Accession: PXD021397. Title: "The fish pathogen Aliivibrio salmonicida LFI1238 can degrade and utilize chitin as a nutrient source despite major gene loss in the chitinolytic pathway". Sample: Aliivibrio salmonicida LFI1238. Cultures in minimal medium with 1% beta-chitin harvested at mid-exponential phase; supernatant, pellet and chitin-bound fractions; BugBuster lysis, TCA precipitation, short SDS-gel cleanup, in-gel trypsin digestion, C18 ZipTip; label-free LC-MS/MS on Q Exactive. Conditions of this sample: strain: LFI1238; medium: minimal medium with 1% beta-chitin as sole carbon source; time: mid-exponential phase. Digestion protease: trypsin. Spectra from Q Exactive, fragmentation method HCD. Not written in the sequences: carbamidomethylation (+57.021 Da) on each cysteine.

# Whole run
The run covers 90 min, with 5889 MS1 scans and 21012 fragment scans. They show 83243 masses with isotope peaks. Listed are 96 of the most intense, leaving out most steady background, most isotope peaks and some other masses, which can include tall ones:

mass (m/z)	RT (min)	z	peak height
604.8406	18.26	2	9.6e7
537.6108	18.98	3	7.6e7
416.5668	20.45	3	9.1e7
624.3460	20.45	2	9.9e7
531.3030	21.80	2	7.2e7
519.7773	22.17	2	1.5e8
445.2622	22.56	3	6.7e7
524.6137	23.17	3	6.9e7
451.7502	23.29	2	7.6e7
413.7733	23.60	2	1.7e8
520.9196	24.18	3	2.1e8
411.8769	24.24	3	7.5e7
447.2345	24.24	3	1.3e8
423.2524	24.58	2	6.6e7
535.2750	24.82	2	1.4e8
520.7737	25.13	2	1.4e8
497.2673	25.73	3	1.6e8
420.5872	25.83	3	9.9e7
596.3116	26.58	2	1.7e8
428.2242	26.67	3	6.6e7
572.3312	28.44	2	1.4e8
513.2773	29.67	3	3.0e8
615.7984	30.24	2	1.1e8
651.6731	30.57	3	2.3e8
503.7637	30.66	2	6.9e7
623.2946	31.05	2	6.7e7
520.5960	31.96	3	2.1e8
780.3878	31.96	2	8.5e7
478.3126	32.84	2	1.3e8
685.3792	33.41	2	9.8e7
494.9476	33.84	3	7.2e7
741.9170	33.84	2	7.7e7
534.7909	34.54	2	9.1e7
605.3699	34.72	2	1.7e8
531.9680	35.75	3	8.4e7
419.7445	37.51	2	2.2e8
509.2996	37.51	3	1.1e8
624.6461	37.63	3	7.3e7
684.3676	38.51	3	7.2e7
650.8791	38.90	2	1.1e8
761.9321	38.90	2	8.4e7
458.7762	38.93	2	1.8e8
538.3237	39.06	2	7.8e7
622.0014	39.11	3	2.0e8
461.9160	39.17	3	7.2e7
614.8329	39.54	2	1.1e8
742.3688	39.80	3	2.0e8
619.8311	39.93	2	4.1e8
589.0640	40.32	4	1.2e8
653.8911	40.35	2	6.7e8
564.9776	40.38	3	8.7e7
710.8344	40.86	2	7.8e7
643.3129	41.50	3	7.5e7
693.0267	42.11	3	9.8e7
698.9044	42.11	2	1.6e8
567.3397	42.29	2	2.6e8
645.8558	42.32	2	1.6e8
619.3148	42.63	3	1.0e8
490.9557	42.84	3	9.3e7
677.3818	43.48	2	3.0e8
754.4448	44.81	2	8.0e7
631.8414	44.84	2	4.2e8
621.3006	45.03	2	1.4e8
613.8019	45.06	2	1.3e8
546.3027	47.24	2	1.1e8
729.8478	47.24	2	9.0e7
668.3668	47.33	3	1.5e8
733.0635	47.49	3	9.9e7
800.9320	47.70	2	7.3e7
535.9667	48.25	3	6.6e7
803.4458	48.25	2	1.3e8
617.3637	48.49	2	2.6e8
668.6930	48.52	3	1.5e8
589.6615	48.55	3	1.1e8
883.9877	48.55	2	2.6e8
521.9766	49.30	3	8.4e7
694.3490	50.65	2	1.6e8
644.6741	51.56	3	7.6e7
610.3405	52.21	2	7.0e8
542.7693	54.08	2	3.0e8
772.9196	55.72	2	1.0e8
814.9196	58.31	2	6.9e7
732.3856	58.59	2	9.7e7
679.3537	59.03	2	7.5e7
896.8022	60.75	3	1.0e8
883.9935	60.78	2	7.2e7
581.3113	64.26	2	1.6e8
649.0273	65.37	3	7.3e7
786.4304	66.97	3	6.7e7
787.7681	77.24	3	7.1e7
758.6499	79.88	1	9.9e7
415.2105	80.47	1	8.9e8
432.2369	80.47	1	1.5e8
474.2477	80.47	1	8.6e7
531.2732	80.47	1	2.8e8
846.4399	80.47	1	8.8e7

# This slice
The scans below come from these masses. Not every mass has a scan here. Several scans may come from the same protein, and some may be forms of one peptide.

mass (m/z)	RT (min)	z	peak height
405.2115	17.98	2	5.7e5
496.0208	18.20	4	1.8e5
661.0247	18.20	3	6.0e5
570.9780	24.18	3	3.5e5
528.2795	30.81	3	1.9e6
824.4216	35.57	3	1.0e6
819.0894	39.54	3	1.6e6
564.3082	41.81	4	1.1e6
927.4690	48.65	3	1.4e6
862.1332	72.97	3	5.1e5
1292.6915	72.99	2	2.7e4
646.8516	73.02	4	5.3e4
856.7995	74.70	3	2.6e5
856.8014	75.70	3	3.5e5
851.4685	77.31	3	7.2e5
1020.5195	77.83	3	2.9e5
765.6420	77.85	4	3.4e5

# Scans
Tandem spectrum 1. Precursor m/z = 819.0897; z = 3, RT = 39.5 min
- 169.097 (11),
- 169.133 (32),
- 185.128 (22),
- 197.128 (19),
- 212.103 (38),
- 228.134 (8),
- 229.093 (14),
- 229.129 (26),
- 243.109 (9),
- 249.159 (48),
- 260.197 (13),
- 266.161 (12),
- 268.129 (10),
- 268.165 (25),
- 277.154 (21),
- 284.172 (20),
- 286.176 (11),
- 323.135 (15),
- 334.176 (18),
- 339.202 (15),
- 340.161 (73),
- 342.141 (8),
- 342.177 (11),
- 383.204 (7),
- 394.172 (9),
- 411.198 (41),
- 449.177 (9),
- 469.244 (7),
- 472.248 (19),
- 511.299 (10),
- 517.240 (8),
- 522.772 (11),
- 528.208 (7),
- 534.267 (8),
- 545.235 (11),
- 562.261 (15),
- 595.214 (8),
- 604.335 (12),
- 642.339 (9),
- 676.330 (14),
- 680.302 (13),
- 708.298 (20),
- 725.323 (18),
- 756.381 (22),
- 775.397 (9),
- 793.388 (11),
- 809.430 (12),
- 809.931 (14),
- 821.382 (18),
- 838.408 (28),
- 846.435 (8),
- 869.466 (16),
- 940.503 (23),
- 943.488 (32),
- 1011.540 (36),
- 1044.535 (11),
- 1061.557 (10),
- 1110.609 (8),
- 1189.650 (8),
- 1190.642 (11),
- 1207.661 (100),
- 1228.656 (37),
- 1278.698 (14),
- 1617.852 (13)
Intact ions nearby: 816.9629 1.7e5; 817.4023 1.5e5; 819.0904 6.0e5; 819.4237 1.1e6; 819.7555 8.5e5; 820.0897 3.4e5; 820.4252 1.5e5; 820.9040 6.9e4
What each peak is:
284.172,y2+
511.299,y4+
642.339,y5+
756.381,y6+
869.466,y7+
940.503,y8+
1011.540,y9+
1110.609,y10+
1207.661,y11+
604.335,y11++
1278.698,y12+
1617.852,y15+
809.430,y15++
277.154,b2+
334.176,b3+
725.323,b6+
838.408,b7+
266.161,y2-H2O+
1190.642,y11-NH3+
708.298,b6-NH3+
821.382,b7-NH3+
249.159,a2+
169.097,int AP
169.133,int PV-CO
185.128,int AL
197.128,int PV
212.103,int PN
228.134,int NI
229.093,int NN
243.109,int NQ
268.165,int APV
339.202,int APVA
340.161,int PNQ
342.177,int NNI
411.198,int PNQA
449.177,int GYNN
809.931,y15++ M+1
Candidate peptides:
1. IYGYNNIPNQAPVAALNMNLHK (99%)
From: Phenylalanine--tRNA ligase beta subunit (pheT, B6EN07)

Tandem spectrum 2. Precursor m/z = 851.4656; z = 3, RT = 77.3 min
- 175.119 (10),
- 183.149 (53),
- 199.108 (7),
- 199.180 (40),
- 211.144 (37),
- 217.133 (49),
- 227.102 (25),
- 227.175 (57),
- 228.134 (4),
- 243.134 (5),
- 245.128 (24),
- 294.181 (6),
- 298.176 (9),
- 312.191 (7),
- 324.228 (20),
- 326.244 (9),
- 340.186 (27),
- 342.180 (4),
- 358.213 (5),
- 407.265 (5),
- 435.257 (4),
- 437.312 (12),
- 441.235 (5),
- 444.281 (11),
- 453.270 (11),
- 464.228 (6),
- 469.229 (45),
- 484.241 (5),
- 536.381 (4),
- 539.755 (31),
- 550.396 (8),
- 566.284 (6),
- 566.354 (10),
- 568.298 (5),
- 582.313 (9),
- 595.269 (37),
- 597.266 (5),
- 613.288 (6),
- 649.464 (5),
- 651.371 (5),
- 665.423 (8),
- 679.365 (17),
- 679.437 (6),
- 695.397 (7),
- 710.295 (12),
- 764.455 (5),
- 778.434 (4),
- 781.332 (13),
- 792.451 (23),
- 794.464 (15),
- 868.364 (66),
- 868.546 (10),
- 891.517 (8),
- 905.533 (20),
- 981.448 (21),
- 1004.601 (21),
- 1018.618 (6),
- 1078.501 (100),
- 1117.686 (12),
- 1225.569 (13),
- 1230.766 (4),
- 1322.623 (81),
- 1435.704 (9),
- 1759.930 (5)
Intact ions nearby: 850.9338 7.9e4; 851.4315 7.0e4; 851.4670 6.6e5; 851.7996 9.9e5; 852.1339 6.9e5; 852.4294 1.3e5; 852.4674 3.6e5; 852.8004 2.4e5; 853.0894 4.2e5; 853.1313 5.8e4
What each peak is:
175.119,y1+
464.228,y4+
595.269,y5+
710.295,y6+
781.332,y7+
868.364,y8+
981.448,y9+
1078.501,y10+
539.755,y10++
1225.569,y11+
613.288,y11++
1322.623,y12+
1435.704,y13+
227.175,b2+
326.244,b3+
665.423,b6+
794.464,b7+
891.517,b8+
1004.601,b9+
1117.686,b10+
1230.766,b11+
199.180,a2+
183.149,int PL-CO
199.108,int PE-CO
211.144,int PL
217.133,int PF-CO
227.102,int PE
243.134,int EI
245.128,int PF
298.176,int PIS
324.228,int PLI
340.186,int PEI
342.180,int PFP
358.213,int LPF
437.312,int PLIL
453.270,int IEPL
469.229,int PEIE
484.241,int PISAD
566.284,int PEIEP
679.365,int PEIEPL
Candidate peptides:
1. LIVPEIEPLILPFPISADMSAMR (99%)
From: Phenylalanine--tRNA ligase beta subunit (pheT, B6EN07)

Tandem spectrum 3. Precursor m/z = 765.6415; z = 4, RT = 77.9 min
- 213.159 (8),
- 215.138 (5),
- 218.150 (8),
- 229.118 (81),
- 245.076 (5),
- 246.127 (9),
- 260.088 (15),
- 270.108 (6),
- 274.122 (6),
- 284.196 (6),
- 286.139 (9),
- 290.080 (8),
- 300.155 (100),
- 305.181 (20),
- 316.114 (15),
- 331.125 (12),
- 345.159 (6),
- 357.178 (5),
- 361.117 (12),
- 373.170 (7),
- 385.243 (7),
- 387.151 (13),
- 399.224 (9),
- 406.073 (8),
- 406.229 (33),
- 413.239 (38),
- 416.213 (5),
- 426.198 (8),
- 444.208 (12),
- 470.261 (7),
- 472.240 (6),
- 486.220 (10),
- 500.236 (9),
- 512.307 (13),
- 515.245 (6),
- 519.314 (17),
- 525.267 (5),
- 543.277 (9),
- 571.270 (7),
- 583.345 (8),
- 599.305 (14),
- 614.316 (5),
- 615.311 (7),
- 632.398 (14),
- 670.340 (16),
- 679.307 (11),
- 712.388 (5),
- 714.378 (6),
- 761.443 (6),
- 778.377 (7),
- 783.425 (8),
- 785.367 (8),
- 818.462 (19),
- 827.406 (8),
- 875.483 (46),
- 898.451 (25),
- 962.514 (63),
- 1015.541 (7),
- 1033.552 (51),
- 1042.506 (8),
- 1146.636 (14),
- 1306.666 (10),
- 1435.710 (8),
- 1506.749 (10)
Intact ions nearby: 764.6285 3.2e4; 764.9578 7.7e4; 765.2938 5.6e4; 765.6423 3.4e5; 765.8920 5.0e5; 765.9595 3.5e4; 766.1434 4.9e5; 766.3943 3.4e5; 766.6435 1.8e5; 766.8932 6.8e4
What each peak is:
218.150,y2+
305.181,y3+
406.229,y4+
519.314,y5+
632.398,y6+
761.443,y7+
818.462,y8+
875.483,y9+
962.514,y10+
1033.552,y11+
1146.636,y12+
1306.666,y13+
1435.710,y14+
1506.749,y15+
229.118,b2+
300.155,b3+
413.239,b4+
512.307,b5+
583.345,b6+
898.451,b9+
1015.541,y11-H2O+
385.243,a4+
213.159,int IV
215.138,int LT
245.076,int DE
246.127,int CL-CO
260.088,int SGD
274.122,int CL
284.196,int AIV
286.139,int VAD
290.080,int EC
316.114,int ADE
331.125,int ASGD
345.159,int CLA
357.178,int GGEL
361.117,int AEC
373.170,int SGDI
387.151,int ADEA
399.224,int IVAD
Candidate peptides:
1. DIAIVADEAIASGDIVAECLASGGELLTSAK (99%)
From: Phenylalanine--tRNA ligase beta subunit (pheT, B6EN07)

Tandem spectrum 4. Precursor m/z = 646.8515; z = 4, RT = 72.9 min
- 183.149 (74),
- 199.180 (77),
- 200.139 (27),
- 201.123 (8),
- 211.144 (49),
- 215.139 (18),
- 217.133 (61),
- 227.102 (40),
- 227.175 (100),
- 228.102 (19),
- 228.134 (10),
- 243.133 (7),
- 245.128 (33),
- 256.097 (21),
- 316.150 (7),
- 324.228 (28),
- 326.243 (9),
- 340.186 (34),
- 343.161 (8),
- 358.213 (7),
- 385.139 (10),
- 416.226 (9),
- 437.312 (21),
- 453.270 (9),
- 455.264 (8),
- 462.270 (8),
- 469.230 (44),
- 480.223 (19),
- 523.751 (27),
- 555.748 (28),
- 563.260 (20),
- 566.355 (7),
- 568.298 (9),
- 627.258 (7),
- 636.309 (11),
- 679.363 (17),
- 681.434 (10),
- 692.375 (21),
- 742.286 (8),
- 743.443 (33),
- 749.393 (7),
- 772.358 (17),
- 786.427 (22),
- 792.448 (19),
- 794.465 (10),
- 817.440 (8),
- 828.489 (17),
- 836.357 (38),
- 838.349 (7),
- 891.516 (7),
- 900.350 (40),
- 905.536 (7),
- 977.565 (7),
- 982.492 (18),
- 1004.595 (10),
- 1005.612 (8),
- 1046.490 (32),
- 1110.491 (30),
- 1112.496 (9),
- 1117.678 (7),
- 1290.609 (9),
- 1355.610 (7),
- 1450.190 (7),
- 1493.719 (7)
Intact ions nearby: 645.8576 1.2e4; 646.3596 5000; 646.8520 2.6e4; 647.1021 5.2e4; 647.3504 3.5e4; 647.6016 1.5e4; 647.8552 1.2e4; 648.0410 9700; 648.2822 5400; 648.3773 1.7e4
Relative to scan 2, this peptide measures about 32.00 Da heavier. Shared peaks include that scan's b2+, b3+, b7+, b8+, b9+ and b10+. Moved by the same mass, divided by the ion's charge: that scan's y5+ to 627.258, y6+ to 742.286, y8+ to 900.350, y10+ to 1110.491, y10++ to 555.748.
What each peak is:
480.223,y4+
627.258,y5+
742.286,y6+
900.350,y8+
1110.491,y10+
555.748,y10++
227.175,b2+
326.243,b3+
794.465,b7+
891.516,b8+
1004.595,b9+
1117.678,b10+
416.226,y4-CH4SO+
563.260,y5-CH4SO+
836.357,y8-CH4SO+
1046.490,y10-CH4SO+
523.751,y10-CH4SO++
1290.609,y12-CH4SO+
199.180,a2+
324.228,int PLI
340.186,int PEI
358.213,int LPF
437.312,int PLIL
453.270,int IEPL
455.264,int LPFP
469.230,int PEIE
679.363,int PEIEPL
681.434,int PLILPF
Candidate peptides:
1. LIVPEIEPLILPFPISADM(+15.99)SAM(+15.99)R (99%)
From: Phenylalanine--tRNA ligase beta subunit (pheT, B6EN07)

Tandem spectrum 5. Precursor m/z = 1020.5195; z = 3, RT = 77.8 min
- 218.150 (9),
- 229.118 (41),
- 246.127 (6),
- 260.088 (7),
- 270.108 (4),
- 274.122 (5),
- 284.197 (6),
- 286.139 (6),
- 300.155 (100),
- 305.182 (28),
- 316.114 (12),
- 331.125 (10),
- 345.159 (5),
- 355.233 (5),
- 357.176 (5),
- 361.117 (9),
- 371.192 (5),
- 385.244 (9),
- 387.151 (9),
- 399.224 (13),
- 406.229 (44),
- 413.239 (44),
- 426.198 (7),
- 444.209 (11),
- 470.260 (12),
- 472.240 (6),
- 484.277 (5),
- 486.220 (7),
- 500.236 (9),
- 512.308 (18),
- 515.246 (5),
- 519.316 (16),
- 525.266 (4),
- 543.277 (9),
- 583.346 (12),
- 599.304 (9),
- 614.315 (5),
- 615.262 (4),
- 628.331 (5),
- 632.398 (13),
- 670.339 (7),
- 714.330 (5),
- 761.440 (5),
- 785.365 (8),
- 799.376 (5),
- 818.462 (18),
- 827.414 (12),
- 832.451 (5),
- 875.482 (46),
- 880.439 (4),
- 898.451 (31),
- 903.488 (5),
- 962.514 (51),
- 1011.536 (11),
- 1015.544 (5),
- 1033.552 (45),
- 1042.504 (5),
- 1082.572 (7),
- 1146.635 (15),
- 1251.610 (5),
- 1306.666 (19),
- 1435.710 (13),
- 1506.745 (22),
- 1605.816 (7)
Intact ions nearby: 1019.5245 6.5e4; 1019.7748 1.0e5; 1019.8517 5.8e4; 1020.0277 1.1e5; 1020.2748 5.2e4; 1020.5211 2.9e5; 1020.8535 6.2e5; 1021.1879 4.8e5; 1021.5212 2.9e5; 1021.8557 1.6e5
Same neutral mass as scan 3, at another charge and at about the same time. Shared peaks include that scan's y8+, y9+, y10+, y11+, y12+, y13+, y14+ and y15+.
What each peak is:
218.150,y2+
305.182,y3+
406.229,y4+
519.316,y5+
632.398,y6+
761.440,y7+
818.462,y8+
875.482,y9+
962.514,y10+
1033.552,y11+
1146.635,y12+
1306.666,y13+
1435.710,y14+
1506.745,y15+
1605.816,y16+
229.118,b2+
300.155,b3+
413.239,b4+
512.308,b5+
583.346,b6+
827.414,b8+
898.451,b9+
1011.536,b10+
1082.572,b11+
1015.544,y11-H2O+
880.439,b9-H2O+
385.244,a4+
246.127,int CL-CO
260.088,int SGD
274.122,int CL
284.197,int AIV
286.139,int VAD
316.114,int ADE
331.125,int ASGD
345.159,int CLA
355.233,int AIVA
357.176,int GGEL
361.117,int AEC
387.151,int ADEA
399.224,int IVAD
Candidate peptides:
1. DIAIVADEAIASGDIVAECLASGGELLTSAK (99%)
From: Phenylalanine--tRNA ligase beta subunit (pheT, B6EN07)

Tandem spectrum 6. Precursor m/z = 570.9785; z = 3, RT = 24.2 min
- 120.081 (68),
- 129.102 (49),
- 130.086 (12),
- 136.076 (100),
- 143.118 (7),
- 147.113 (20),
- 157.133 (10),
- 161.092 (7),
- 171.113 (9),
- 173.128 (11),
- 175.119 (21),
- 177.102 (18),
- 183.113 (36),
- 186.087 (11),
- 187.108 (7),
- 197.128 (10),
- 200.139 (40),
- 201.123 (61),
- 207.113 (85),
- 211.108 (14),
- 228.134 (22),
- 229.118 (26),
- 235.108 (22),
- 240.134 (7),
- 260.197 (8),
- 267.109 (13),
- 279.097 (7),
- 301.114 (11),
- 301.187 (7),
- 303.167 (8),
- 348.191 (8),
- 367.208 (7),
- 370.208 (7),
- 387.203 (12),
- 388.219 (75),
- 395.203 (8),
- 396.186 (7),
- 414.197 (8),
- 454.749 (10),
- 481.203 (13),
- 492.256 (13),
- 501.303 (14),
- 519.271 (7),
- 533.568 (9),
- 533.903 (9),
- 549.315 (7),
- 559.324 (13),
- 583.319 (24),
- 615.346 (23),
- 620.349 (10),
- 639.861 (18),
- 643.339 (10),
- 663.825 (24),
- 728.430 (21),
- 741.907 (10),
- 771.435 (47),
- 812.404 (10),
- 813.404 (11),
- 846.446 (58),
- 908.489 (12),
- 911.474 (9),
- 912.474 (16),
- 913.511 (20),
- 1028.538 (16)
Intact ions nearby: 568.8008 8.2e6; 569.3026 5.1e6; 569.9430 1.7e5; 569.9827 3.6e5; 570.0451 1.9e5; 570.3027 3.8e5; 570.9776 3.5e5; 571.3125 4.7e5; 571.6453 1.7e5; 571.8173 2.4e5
What each peak is:
147.113,y1+
771.435,y6+
908.489,y7+
454.749,y7++
583.319,y10++
639.861,y11++
741.907,y13++
229.118,b2+
519.271,b10++
129.102,y1-H2O+
130.086,y1-NH3+
211.108,b2-H2O+
201.123,a2+
395.203,int GTVH
120.081,imm F
Candidate peptides:
1. EVGFIGTVHPELERK (99%)
From: Phenylalanine--tRNA ligase beta subunit (pheT, B6EN07)

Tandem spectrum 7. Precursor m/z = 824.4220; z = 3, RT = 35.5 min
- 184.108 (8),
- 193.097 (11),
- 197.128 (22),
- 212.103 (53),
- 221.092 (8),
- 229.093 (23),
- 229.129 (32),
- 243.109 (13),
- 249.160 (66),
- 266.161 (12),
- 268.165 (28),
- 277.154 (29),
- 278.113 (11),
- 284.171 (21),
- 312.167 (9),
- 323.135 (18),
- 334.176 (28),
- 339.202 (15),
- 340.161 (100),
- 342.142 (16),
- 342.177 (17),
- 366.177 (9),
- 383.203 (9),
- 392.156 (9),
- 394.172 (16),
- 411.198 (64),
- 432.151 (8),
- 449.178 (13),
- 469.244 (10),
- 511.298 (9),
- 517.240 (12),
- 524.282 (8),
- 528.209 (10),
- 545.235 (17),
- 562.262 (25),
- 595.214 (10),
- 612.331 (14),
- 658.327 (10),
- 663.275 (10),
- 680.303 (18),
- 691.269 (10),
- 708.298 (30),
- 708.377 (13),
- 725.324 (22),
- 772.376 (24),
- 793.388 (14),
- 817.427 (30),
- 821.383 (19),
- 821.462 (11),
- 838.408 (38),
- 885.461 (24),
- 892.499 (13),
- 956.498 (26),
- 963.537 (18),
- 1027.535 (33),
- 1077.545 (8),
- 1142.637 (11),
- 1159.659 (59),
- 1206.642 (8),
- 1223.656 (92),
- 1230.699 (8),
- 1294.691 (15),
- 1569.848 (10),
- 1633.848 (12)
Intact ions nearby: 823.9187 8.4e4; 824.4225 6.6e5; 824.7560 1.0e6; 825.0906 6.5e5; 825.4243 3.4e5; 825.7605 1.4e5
Relative to scan 1, this peptide measures about 16.00 Da heavier. The peaks in common include scan 1's b2+, b3+, b6+, b7+, y2+ and y4+. Moved by the same mass: that scan's y5+ to 658.327, y6+ to 772.376, y7+ to 885.461, y8+ to 956.498, y9+ to 1027.535.
What each peak is:
284.171,y2+
511.298,y4+
658.327,y5+
772.376,y6+
885.461,y7+
956.498,y8+
1027.535,y9+
1223.656,y11+
612.331,y11++
1294.691,y12+
1633.848,y15+
817.427,y15++
277.154,b2+
334.176,b3+
725.324,b6+
838.408,b7+
266.161,y2-H2O+
708.377,y6-CH4SO+
821.462,y7-CH4SO+
892.499,y8-CH4SO+
963.537,y9-CH4SO+
1159.659,y11-CH4SO+
1230.699,y12-CH4SO+
1569.848,y15-CH4SO+
708.298,b6-NH3+
821.383,b7-NH3+
249.160,a2+
184.108,int PN-CO
193.097,int YG-CO
197.128,int PV
212.103,int PN
221.092,int YG
229.093,int NN
243.109,int NQ
268.165,int APV
278.113,int YN
339.202,int APVA
340.161,int PNQ
342.177,int NNI
392.156,int YNN
411.198,int PNQA
449.178,int GYNN
Candidate peptides:
1. IYGYNNIPNQAPVAALNM(+15.99)NLHK (99%)
From: Phenylalanine--tRNA ligase beta subunit (pheT, B6EN07)

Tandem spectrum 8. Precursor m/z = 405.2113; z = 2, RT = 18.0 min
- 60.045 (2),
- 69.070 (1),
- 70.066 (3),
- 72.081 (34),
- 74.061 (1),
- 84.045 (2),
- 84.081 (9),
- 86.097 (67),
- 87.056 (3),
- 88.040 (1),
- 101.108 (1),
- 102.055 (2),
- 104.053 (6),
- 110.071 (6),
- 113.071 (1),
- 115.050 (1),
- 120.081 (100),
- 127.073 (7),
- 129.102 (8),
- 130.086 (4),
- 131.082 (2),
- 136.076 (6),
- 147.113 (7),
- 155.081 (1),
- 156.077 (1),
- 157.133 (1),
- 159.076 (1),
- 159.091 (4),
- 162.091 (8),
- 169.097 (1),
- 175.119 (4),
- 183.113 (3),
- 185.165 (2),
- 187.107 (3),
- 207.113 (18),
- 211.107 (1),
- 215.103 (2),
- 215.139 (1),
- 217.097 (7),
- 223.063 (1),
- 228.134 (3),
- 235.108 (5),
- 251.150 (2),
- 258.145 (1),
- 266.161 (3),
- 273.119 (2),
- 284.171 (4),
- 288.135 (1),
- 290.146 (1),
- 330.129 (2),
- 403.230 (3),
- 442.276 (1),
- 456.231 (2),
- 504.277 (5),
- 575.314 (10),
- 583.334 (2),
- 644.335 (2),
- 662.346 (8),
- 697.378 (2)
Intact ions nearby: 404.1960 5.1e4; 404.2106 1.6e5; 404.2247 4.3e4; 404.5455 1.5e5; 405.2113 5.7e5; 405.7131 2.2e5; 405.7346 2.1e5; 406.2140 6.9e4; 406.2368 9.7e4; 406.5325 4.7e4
What each peak is:
290.146,y2+
403.230,y3+
504.277,y4+
575.314,y5+
662.346,y6+
235.108,b2+
273.119,y2-NH3+
644.335,y6-H2O+
217.097,b2-H2O+
288.135,b3-H2O+
207.113,a2+
131.082,int SA-CO
159.076,int SA
215.139,int TL
442.276,int ATLR
60.045,imm S
74.061,imm T
86.097,imm L/I
88.040,imm D
120.081,imm F
Candidate peptides:
1. FSATLRD (99%)
From: Phenylalanine--tRNA ligase beta subunit (pheT, B6EN07)

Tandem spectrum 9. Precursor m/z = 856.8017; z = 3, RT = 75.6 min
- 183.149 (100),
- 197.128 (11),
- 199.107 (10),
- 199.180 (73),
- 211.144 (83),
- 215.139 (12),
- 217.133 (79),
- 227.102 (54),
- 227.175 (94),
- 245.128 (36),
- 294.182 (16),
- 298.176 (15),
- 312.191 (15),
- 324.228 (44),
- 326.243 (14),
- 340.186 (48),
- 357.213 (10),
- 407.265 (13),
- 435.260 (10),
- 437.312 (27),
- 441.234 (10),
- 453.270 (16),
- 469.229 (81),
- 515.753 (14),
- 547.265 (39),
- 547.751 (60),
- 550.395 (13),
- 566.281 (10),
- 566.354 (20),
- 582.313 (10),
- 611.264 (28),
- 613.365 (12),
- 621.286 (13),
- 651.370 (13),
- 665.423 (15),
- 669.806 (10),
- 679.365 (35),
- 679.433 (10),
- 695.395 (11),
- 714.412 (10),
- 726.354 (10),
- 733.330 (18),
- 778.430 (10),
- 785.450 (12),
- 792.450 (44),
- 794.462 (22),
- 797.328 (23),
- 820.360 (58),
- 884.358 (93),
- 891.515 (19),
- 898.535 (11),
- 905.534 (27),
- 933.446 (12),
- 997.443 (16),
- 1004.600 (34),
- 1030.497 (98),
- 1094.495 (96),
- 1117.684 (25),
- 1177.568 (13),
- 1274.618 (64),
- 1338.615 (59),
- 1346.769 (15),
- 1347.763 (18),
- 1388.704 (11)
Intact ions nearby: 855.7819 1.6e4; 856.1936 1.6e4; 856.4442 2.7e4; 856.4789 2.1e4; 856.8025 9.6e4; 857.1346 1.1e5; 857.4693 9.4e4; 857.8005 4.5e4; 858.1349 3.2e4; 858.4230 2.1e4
Relative to scan 4, this peptide measures about 15.99 Da lighter. Shared peaks include that scan's b2+, b3+, b7+, b8+, b9+ and b10+. Moved by the same mass, divided by the ion's charge: that scan's y5+ to 611.264, y8+ to 884.358, y10+ to 1094.495, y10++ to 547.751.
What each peak is:
611.264,y5+
797.328,y7+
884.358,y8+
997.443,y9+
1094.495,y10+
547.751,y10++
621.286,y11++
1338.615,y12+
669.806,y12++
726.354,y13++
227.175,b2+
326.243,b3+
665.423,b6+
794.462,b7+
891.515,b8+
1004.600,b9+
1117.684,b10+
547.265,y5-CH4SO+
733.330,y7-CH4SO+
820.360,y8-CH4SO+
933.446,y9-CH4SO+
1030.497,y10-CH4SO+
515.753,y10-CH4SO++
1177.568,y11-CH4SO+
1274.618,y12-CH4SO+
199.180,a2+
298.176,int PIS
324.228,int PLI
340.186,int PEI
437.312,int PLIL
453.270,int IEPL
469.229,int PEIE
566.281,int PEIEP
679.365,int PEIEPL
Candidate peptides:
1. LIVPEIEPLILPFPISADM(+15.99)SAMR (65%)
2. LIVPEIEPLILPFPISADMSAM(+15.99)R (30%)
The peaks do not settle the modification site.
From: Phenylalanine--tRNA ligase beta subunit (pheT, B6EN07)

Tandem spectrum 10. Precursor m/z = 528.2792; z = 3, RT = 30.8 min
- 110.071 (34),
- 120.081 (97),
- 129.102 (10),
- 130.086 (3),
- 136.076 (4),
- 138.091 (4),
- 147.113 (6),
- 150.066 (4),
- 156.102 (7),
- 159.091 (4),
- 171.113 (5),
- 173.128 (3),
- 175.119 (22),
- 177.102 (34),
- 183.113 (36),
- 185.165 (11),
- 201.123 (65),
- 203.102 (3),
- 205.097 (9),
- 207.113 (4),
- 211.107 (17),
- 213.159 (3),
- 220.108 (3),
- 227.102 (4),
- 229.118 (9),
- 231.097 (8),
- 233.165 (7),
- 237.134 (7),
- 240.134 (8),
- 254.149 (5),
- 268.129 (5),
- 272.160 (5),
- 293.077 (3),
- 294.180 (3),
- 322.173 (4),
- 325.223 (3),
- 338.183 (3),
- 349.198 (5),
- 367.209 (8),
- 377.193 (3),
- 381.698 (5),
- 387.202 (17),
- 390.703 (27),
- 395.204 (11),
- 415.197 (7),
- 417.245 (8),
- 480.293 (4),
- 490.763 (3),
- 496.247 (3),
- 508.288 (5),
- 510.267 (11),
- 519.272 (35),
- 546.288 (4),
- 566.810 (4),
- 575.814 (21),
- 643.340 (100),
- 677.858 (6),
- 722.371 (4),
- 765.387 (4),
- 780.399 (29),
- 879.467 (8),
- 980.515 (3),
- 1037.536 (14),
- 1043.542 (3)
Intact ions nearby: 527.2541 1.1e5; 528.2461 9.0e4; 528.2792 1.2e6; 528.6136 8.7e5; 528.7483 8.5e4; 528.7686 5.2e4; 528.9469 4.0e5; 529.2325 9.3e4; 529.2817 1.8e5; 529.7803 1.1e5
Compared with scan 6, the neutral mass is about 128.10 Da lighter. Recurring here: scan 6's b2+ and b10++. Moved by the same mass, divided by the ion's charge: scan 6's y6+ to 643.340 (y5+ here), y7+ to 780.399 (y6+ here), y7++ to 390.703 (y6++ here), y11++ to 575.814 (y10++ here), y13++ to 677.858 (y12++ here).
What each peak is:
175.119,y1+
417.245,y3+
643.340,y5+
322.173,y5++
780.399,y6+
390.703,y6++
879.467,y7+
980.515,y8+
490.763,y8++
575.814,y10++
677.858,y12++
229.118,b2+
546.288,b5+
1037.536,b10+
519.272,b10++
381.698,y6-H2O++
566.810,y10-H2O++
211.107,b2-H2O+
268.129,b3-H2O+
415.197,b4-H2O+
510.267,b10-H2O++
201.123,a2+
171.113,int IG
177.102,int GF-CO
205.097,int GF
227.102,int PE
237.134,int VH
254.149,int IGT-H2O
272.160,int IGT
338.183,int TVH
395.204,int GTVH
110.071,imm H
120.081,imm F
Candidate peptides:
1. EVGFIGTVHPELER (99%)
From: Phenylalanine--tRNA ligase beta subunit (pheT, B6EN07)

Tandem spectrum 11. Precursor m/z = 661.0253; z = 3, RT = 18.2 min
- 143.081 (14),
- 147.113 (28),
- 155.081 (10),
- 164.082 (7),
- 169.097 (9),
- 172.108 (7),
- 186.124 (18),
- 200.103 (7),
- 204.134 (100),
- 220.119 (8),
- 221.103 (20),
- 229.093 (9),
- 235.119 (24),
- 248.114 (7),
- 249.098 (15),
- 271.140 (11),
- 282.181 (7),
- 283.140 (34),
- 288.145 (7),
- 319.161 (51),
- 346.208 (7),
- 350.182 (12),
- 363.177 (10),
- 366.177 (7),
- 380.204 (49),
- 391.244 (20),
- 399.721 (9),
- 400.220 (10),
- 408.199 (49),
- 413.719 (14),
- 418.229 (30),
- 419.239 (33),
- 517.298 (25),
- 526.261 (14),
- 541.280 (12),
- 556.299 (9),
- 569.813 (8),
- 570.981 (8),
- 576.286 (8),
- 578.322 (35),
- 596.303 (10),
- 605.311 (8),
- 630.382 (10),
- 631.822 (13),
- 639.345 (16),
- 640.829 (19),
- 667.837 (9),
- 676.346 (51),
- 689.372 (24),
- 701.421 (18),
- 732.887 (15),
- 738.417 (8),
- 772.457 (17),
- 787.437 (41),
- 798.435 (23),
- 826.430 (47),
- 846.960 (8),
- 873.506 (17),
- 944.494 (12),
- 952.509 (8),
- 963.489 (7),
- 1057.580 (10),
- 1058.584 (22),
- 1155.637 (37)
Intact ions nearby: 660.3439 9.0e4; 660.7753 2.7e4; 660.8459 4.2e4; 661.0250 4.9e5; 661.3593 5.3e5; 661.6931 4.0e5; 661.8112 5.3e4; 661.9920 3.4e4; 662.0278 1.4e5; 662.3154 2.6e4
What each peak is:
147.113,y1+
204.134,y2+
319.161,y3+
418.229,y4+
517.298,y5+
630.382,y6+
701.421,y7+
772.457,y8+
873.506,y9+
1058.584,y11+
1155.637,y12+
578.322,y12++
787.437,y16++
570.981,y17+++
143.081,b2+
271.140,b3+
408.199,b4+
576.286,b6+
689.372,b7+
826.430,b8+
413.719,b8++
605.311,b12++
640.829,b13++
676.346,b14++
732.887,b15++
186.124,y2-H2O+
400.220,y4-H2O+
569.813,y12-NH3++
846.960,y17-H2O++
596.303,b12-H2O++
631.822,b13-H2O++
667.837,b14-NH3++
380.204,a4+
798.435,a8+
155.081,int PG
169.097,int PA
172.108,int AQ-CO
200.103,int AQ
235.119,int HP
282.181,int PAL
283.140,int PGQ
363.177,int QHP
419.239,int HPAL
526.261,int PGQTAA
Candidate peptides:
1. AAQHPALHPGQTAAIVVDGK (99%)
From: Phenylalanine--tRNA ligase beta subunit (pheT, B6EN07)

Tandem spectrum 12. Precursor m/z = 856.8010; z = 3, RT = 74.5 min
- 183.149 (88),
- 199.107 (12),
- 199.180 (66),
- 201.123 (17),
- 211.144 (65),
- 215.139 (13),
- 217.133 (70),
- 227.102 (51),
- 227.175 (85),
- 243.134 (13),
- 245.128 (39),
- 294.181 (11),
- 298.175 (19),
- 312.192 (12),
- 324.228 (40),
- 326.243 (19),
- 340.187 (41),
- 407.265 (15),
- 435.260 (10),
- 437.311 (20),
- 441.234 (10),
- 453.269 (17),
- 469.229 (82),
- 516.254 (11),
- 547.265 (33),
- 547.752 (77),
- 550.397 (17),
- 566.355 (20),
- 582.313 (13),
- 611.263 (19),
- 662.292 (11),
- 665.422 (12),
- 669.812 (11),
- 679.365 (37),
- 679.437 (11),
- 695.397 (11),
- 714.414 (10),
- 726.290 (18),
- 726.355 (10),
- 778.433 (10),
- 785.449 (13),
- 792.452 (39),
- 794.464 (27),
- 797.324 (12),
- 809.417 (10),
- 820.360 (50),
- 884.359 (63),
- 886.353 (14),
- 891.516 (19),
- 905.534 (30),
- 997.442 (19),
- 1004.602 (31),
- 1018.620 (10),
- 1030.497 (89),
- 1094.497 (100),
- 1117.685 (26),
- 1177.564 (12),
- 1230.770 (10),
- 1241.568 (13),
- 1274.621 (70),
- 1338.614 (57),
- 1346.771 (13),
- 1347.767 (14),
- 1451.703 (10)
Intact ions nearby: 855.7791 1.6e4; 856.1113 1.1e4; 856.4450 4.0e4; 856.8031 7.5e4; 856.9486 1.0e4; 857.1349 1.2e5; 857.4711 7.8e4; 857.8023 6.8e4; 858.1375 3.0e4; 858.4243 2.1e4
Compared with scan 4, the neutral mass is about 16.00 Da lighter. The peaks in common include that scan's b2+, b3+, b7+, b8+, b9+ and b10+. Moved by the same mass, divided by the ion's charge: scan 4's y5+ to 611.263, y6+ to 726.290, y8+ to 884.359, y10+ to 1094.497, y10++ to 547.752.
What each peak is:
611.263,y5+
726.290,y6+
797.324,y7+
884.359,y8+
997.442,y9+
1094.497,y10+
547.752,y10++
1241.568,y11+
1338.614,y12+
669.812,y12++
1451.703,y13+
726.355,y13++
227.175,b2+
326.243,b3+
665.422,b6+
794.464,b7+
891.516,b8+
1004.602,b9+
1117.685,b10+
1230.770,b11+
547.265,y5-CH4SO+
662.292,y6-CH4SO+
820.360,y8-CH4SO+
1030.497,y10-CH4SO+
1177.564,y11-CH4SO+
1274.621,y12-CH4SO+
199.180,a2+
298.175,int PIS
324.228,int PLI
340.187,int PEI
437.311,int PLIL
453.269,int IEPL
469.229,int PEIE
679.365,int PEIEPL
Candidate peptides:
1. LIVPEIEPLILPFPISADM(+15.99)SAMR (65%)
2. LIVPEIEPLILPFPISADMSAM(+15.99)R (35%)
The peaks do not settle the modification site.
From: Phenylalanine--tRNA ligase beta subunit (pheT, B6EN07)

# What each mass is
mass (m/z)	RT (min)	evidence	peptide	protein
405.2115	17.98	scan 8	FSATLRD	pheT
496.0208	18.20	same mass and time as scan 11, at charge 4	AAQHPALHPGQTAAIVVDGK	pheT
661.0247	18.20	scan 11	AAQHPALHPGQTAAIVVDGK	pheT
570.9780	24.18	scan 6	EVGFIGTVHPELERK	pheT
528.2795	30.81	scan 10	EVGFIGTVHPELER	pheT
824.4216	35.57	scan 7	IYGYNNIPNQAPVAALNM(+15.99)NLHK	pheT
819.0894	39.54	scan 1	IYGYNNIPNQAPVAALNMNLHK	pheT
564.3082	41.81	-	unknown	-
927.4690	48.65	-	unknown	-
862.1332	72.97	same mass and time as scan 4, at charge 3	LIVPEIEPLILPFPISADM(+15.99)SAM(+15.99)R	pheT
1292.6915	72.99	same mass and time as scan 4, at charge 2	LIVPEIEPLILPFPISADM(+15.99)SAM(+15.99)R	pheT
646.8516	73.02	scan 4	LIVPEIEPLILPFPISADM(+15.99)SAM(+15.99)R	pheT
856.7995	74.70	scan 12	LIVPEIEPLILPFPISADM(+15.99)SAMR (site uncertain)	pheT
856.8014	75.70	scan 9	LIVPEIEPLILPFPISADM(+15.99)SAMR (site uncertain)	pheT
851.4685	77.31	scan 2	LIVPEIEPLILPFPISADMSAMR	pheT
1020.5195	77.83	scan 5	DIAIVADEAIASGDIVAECLASGGELLTSAK	pheT
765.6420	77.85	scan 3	DIAIVADEAIASGDIVAECLASGGELLTSAK	pheT

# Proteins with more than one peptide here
- Scans 1, 2, 3, 4, 5, 6, 7, 8, 9, 10, 11 and 12: 7 peptides of Phenylalanine--tRNA ligase beta subunit (pheT, B6EN07). These scans cover residues 468-489, 523-545, 638-672, 709-739 and 789-795 of its 795 residues.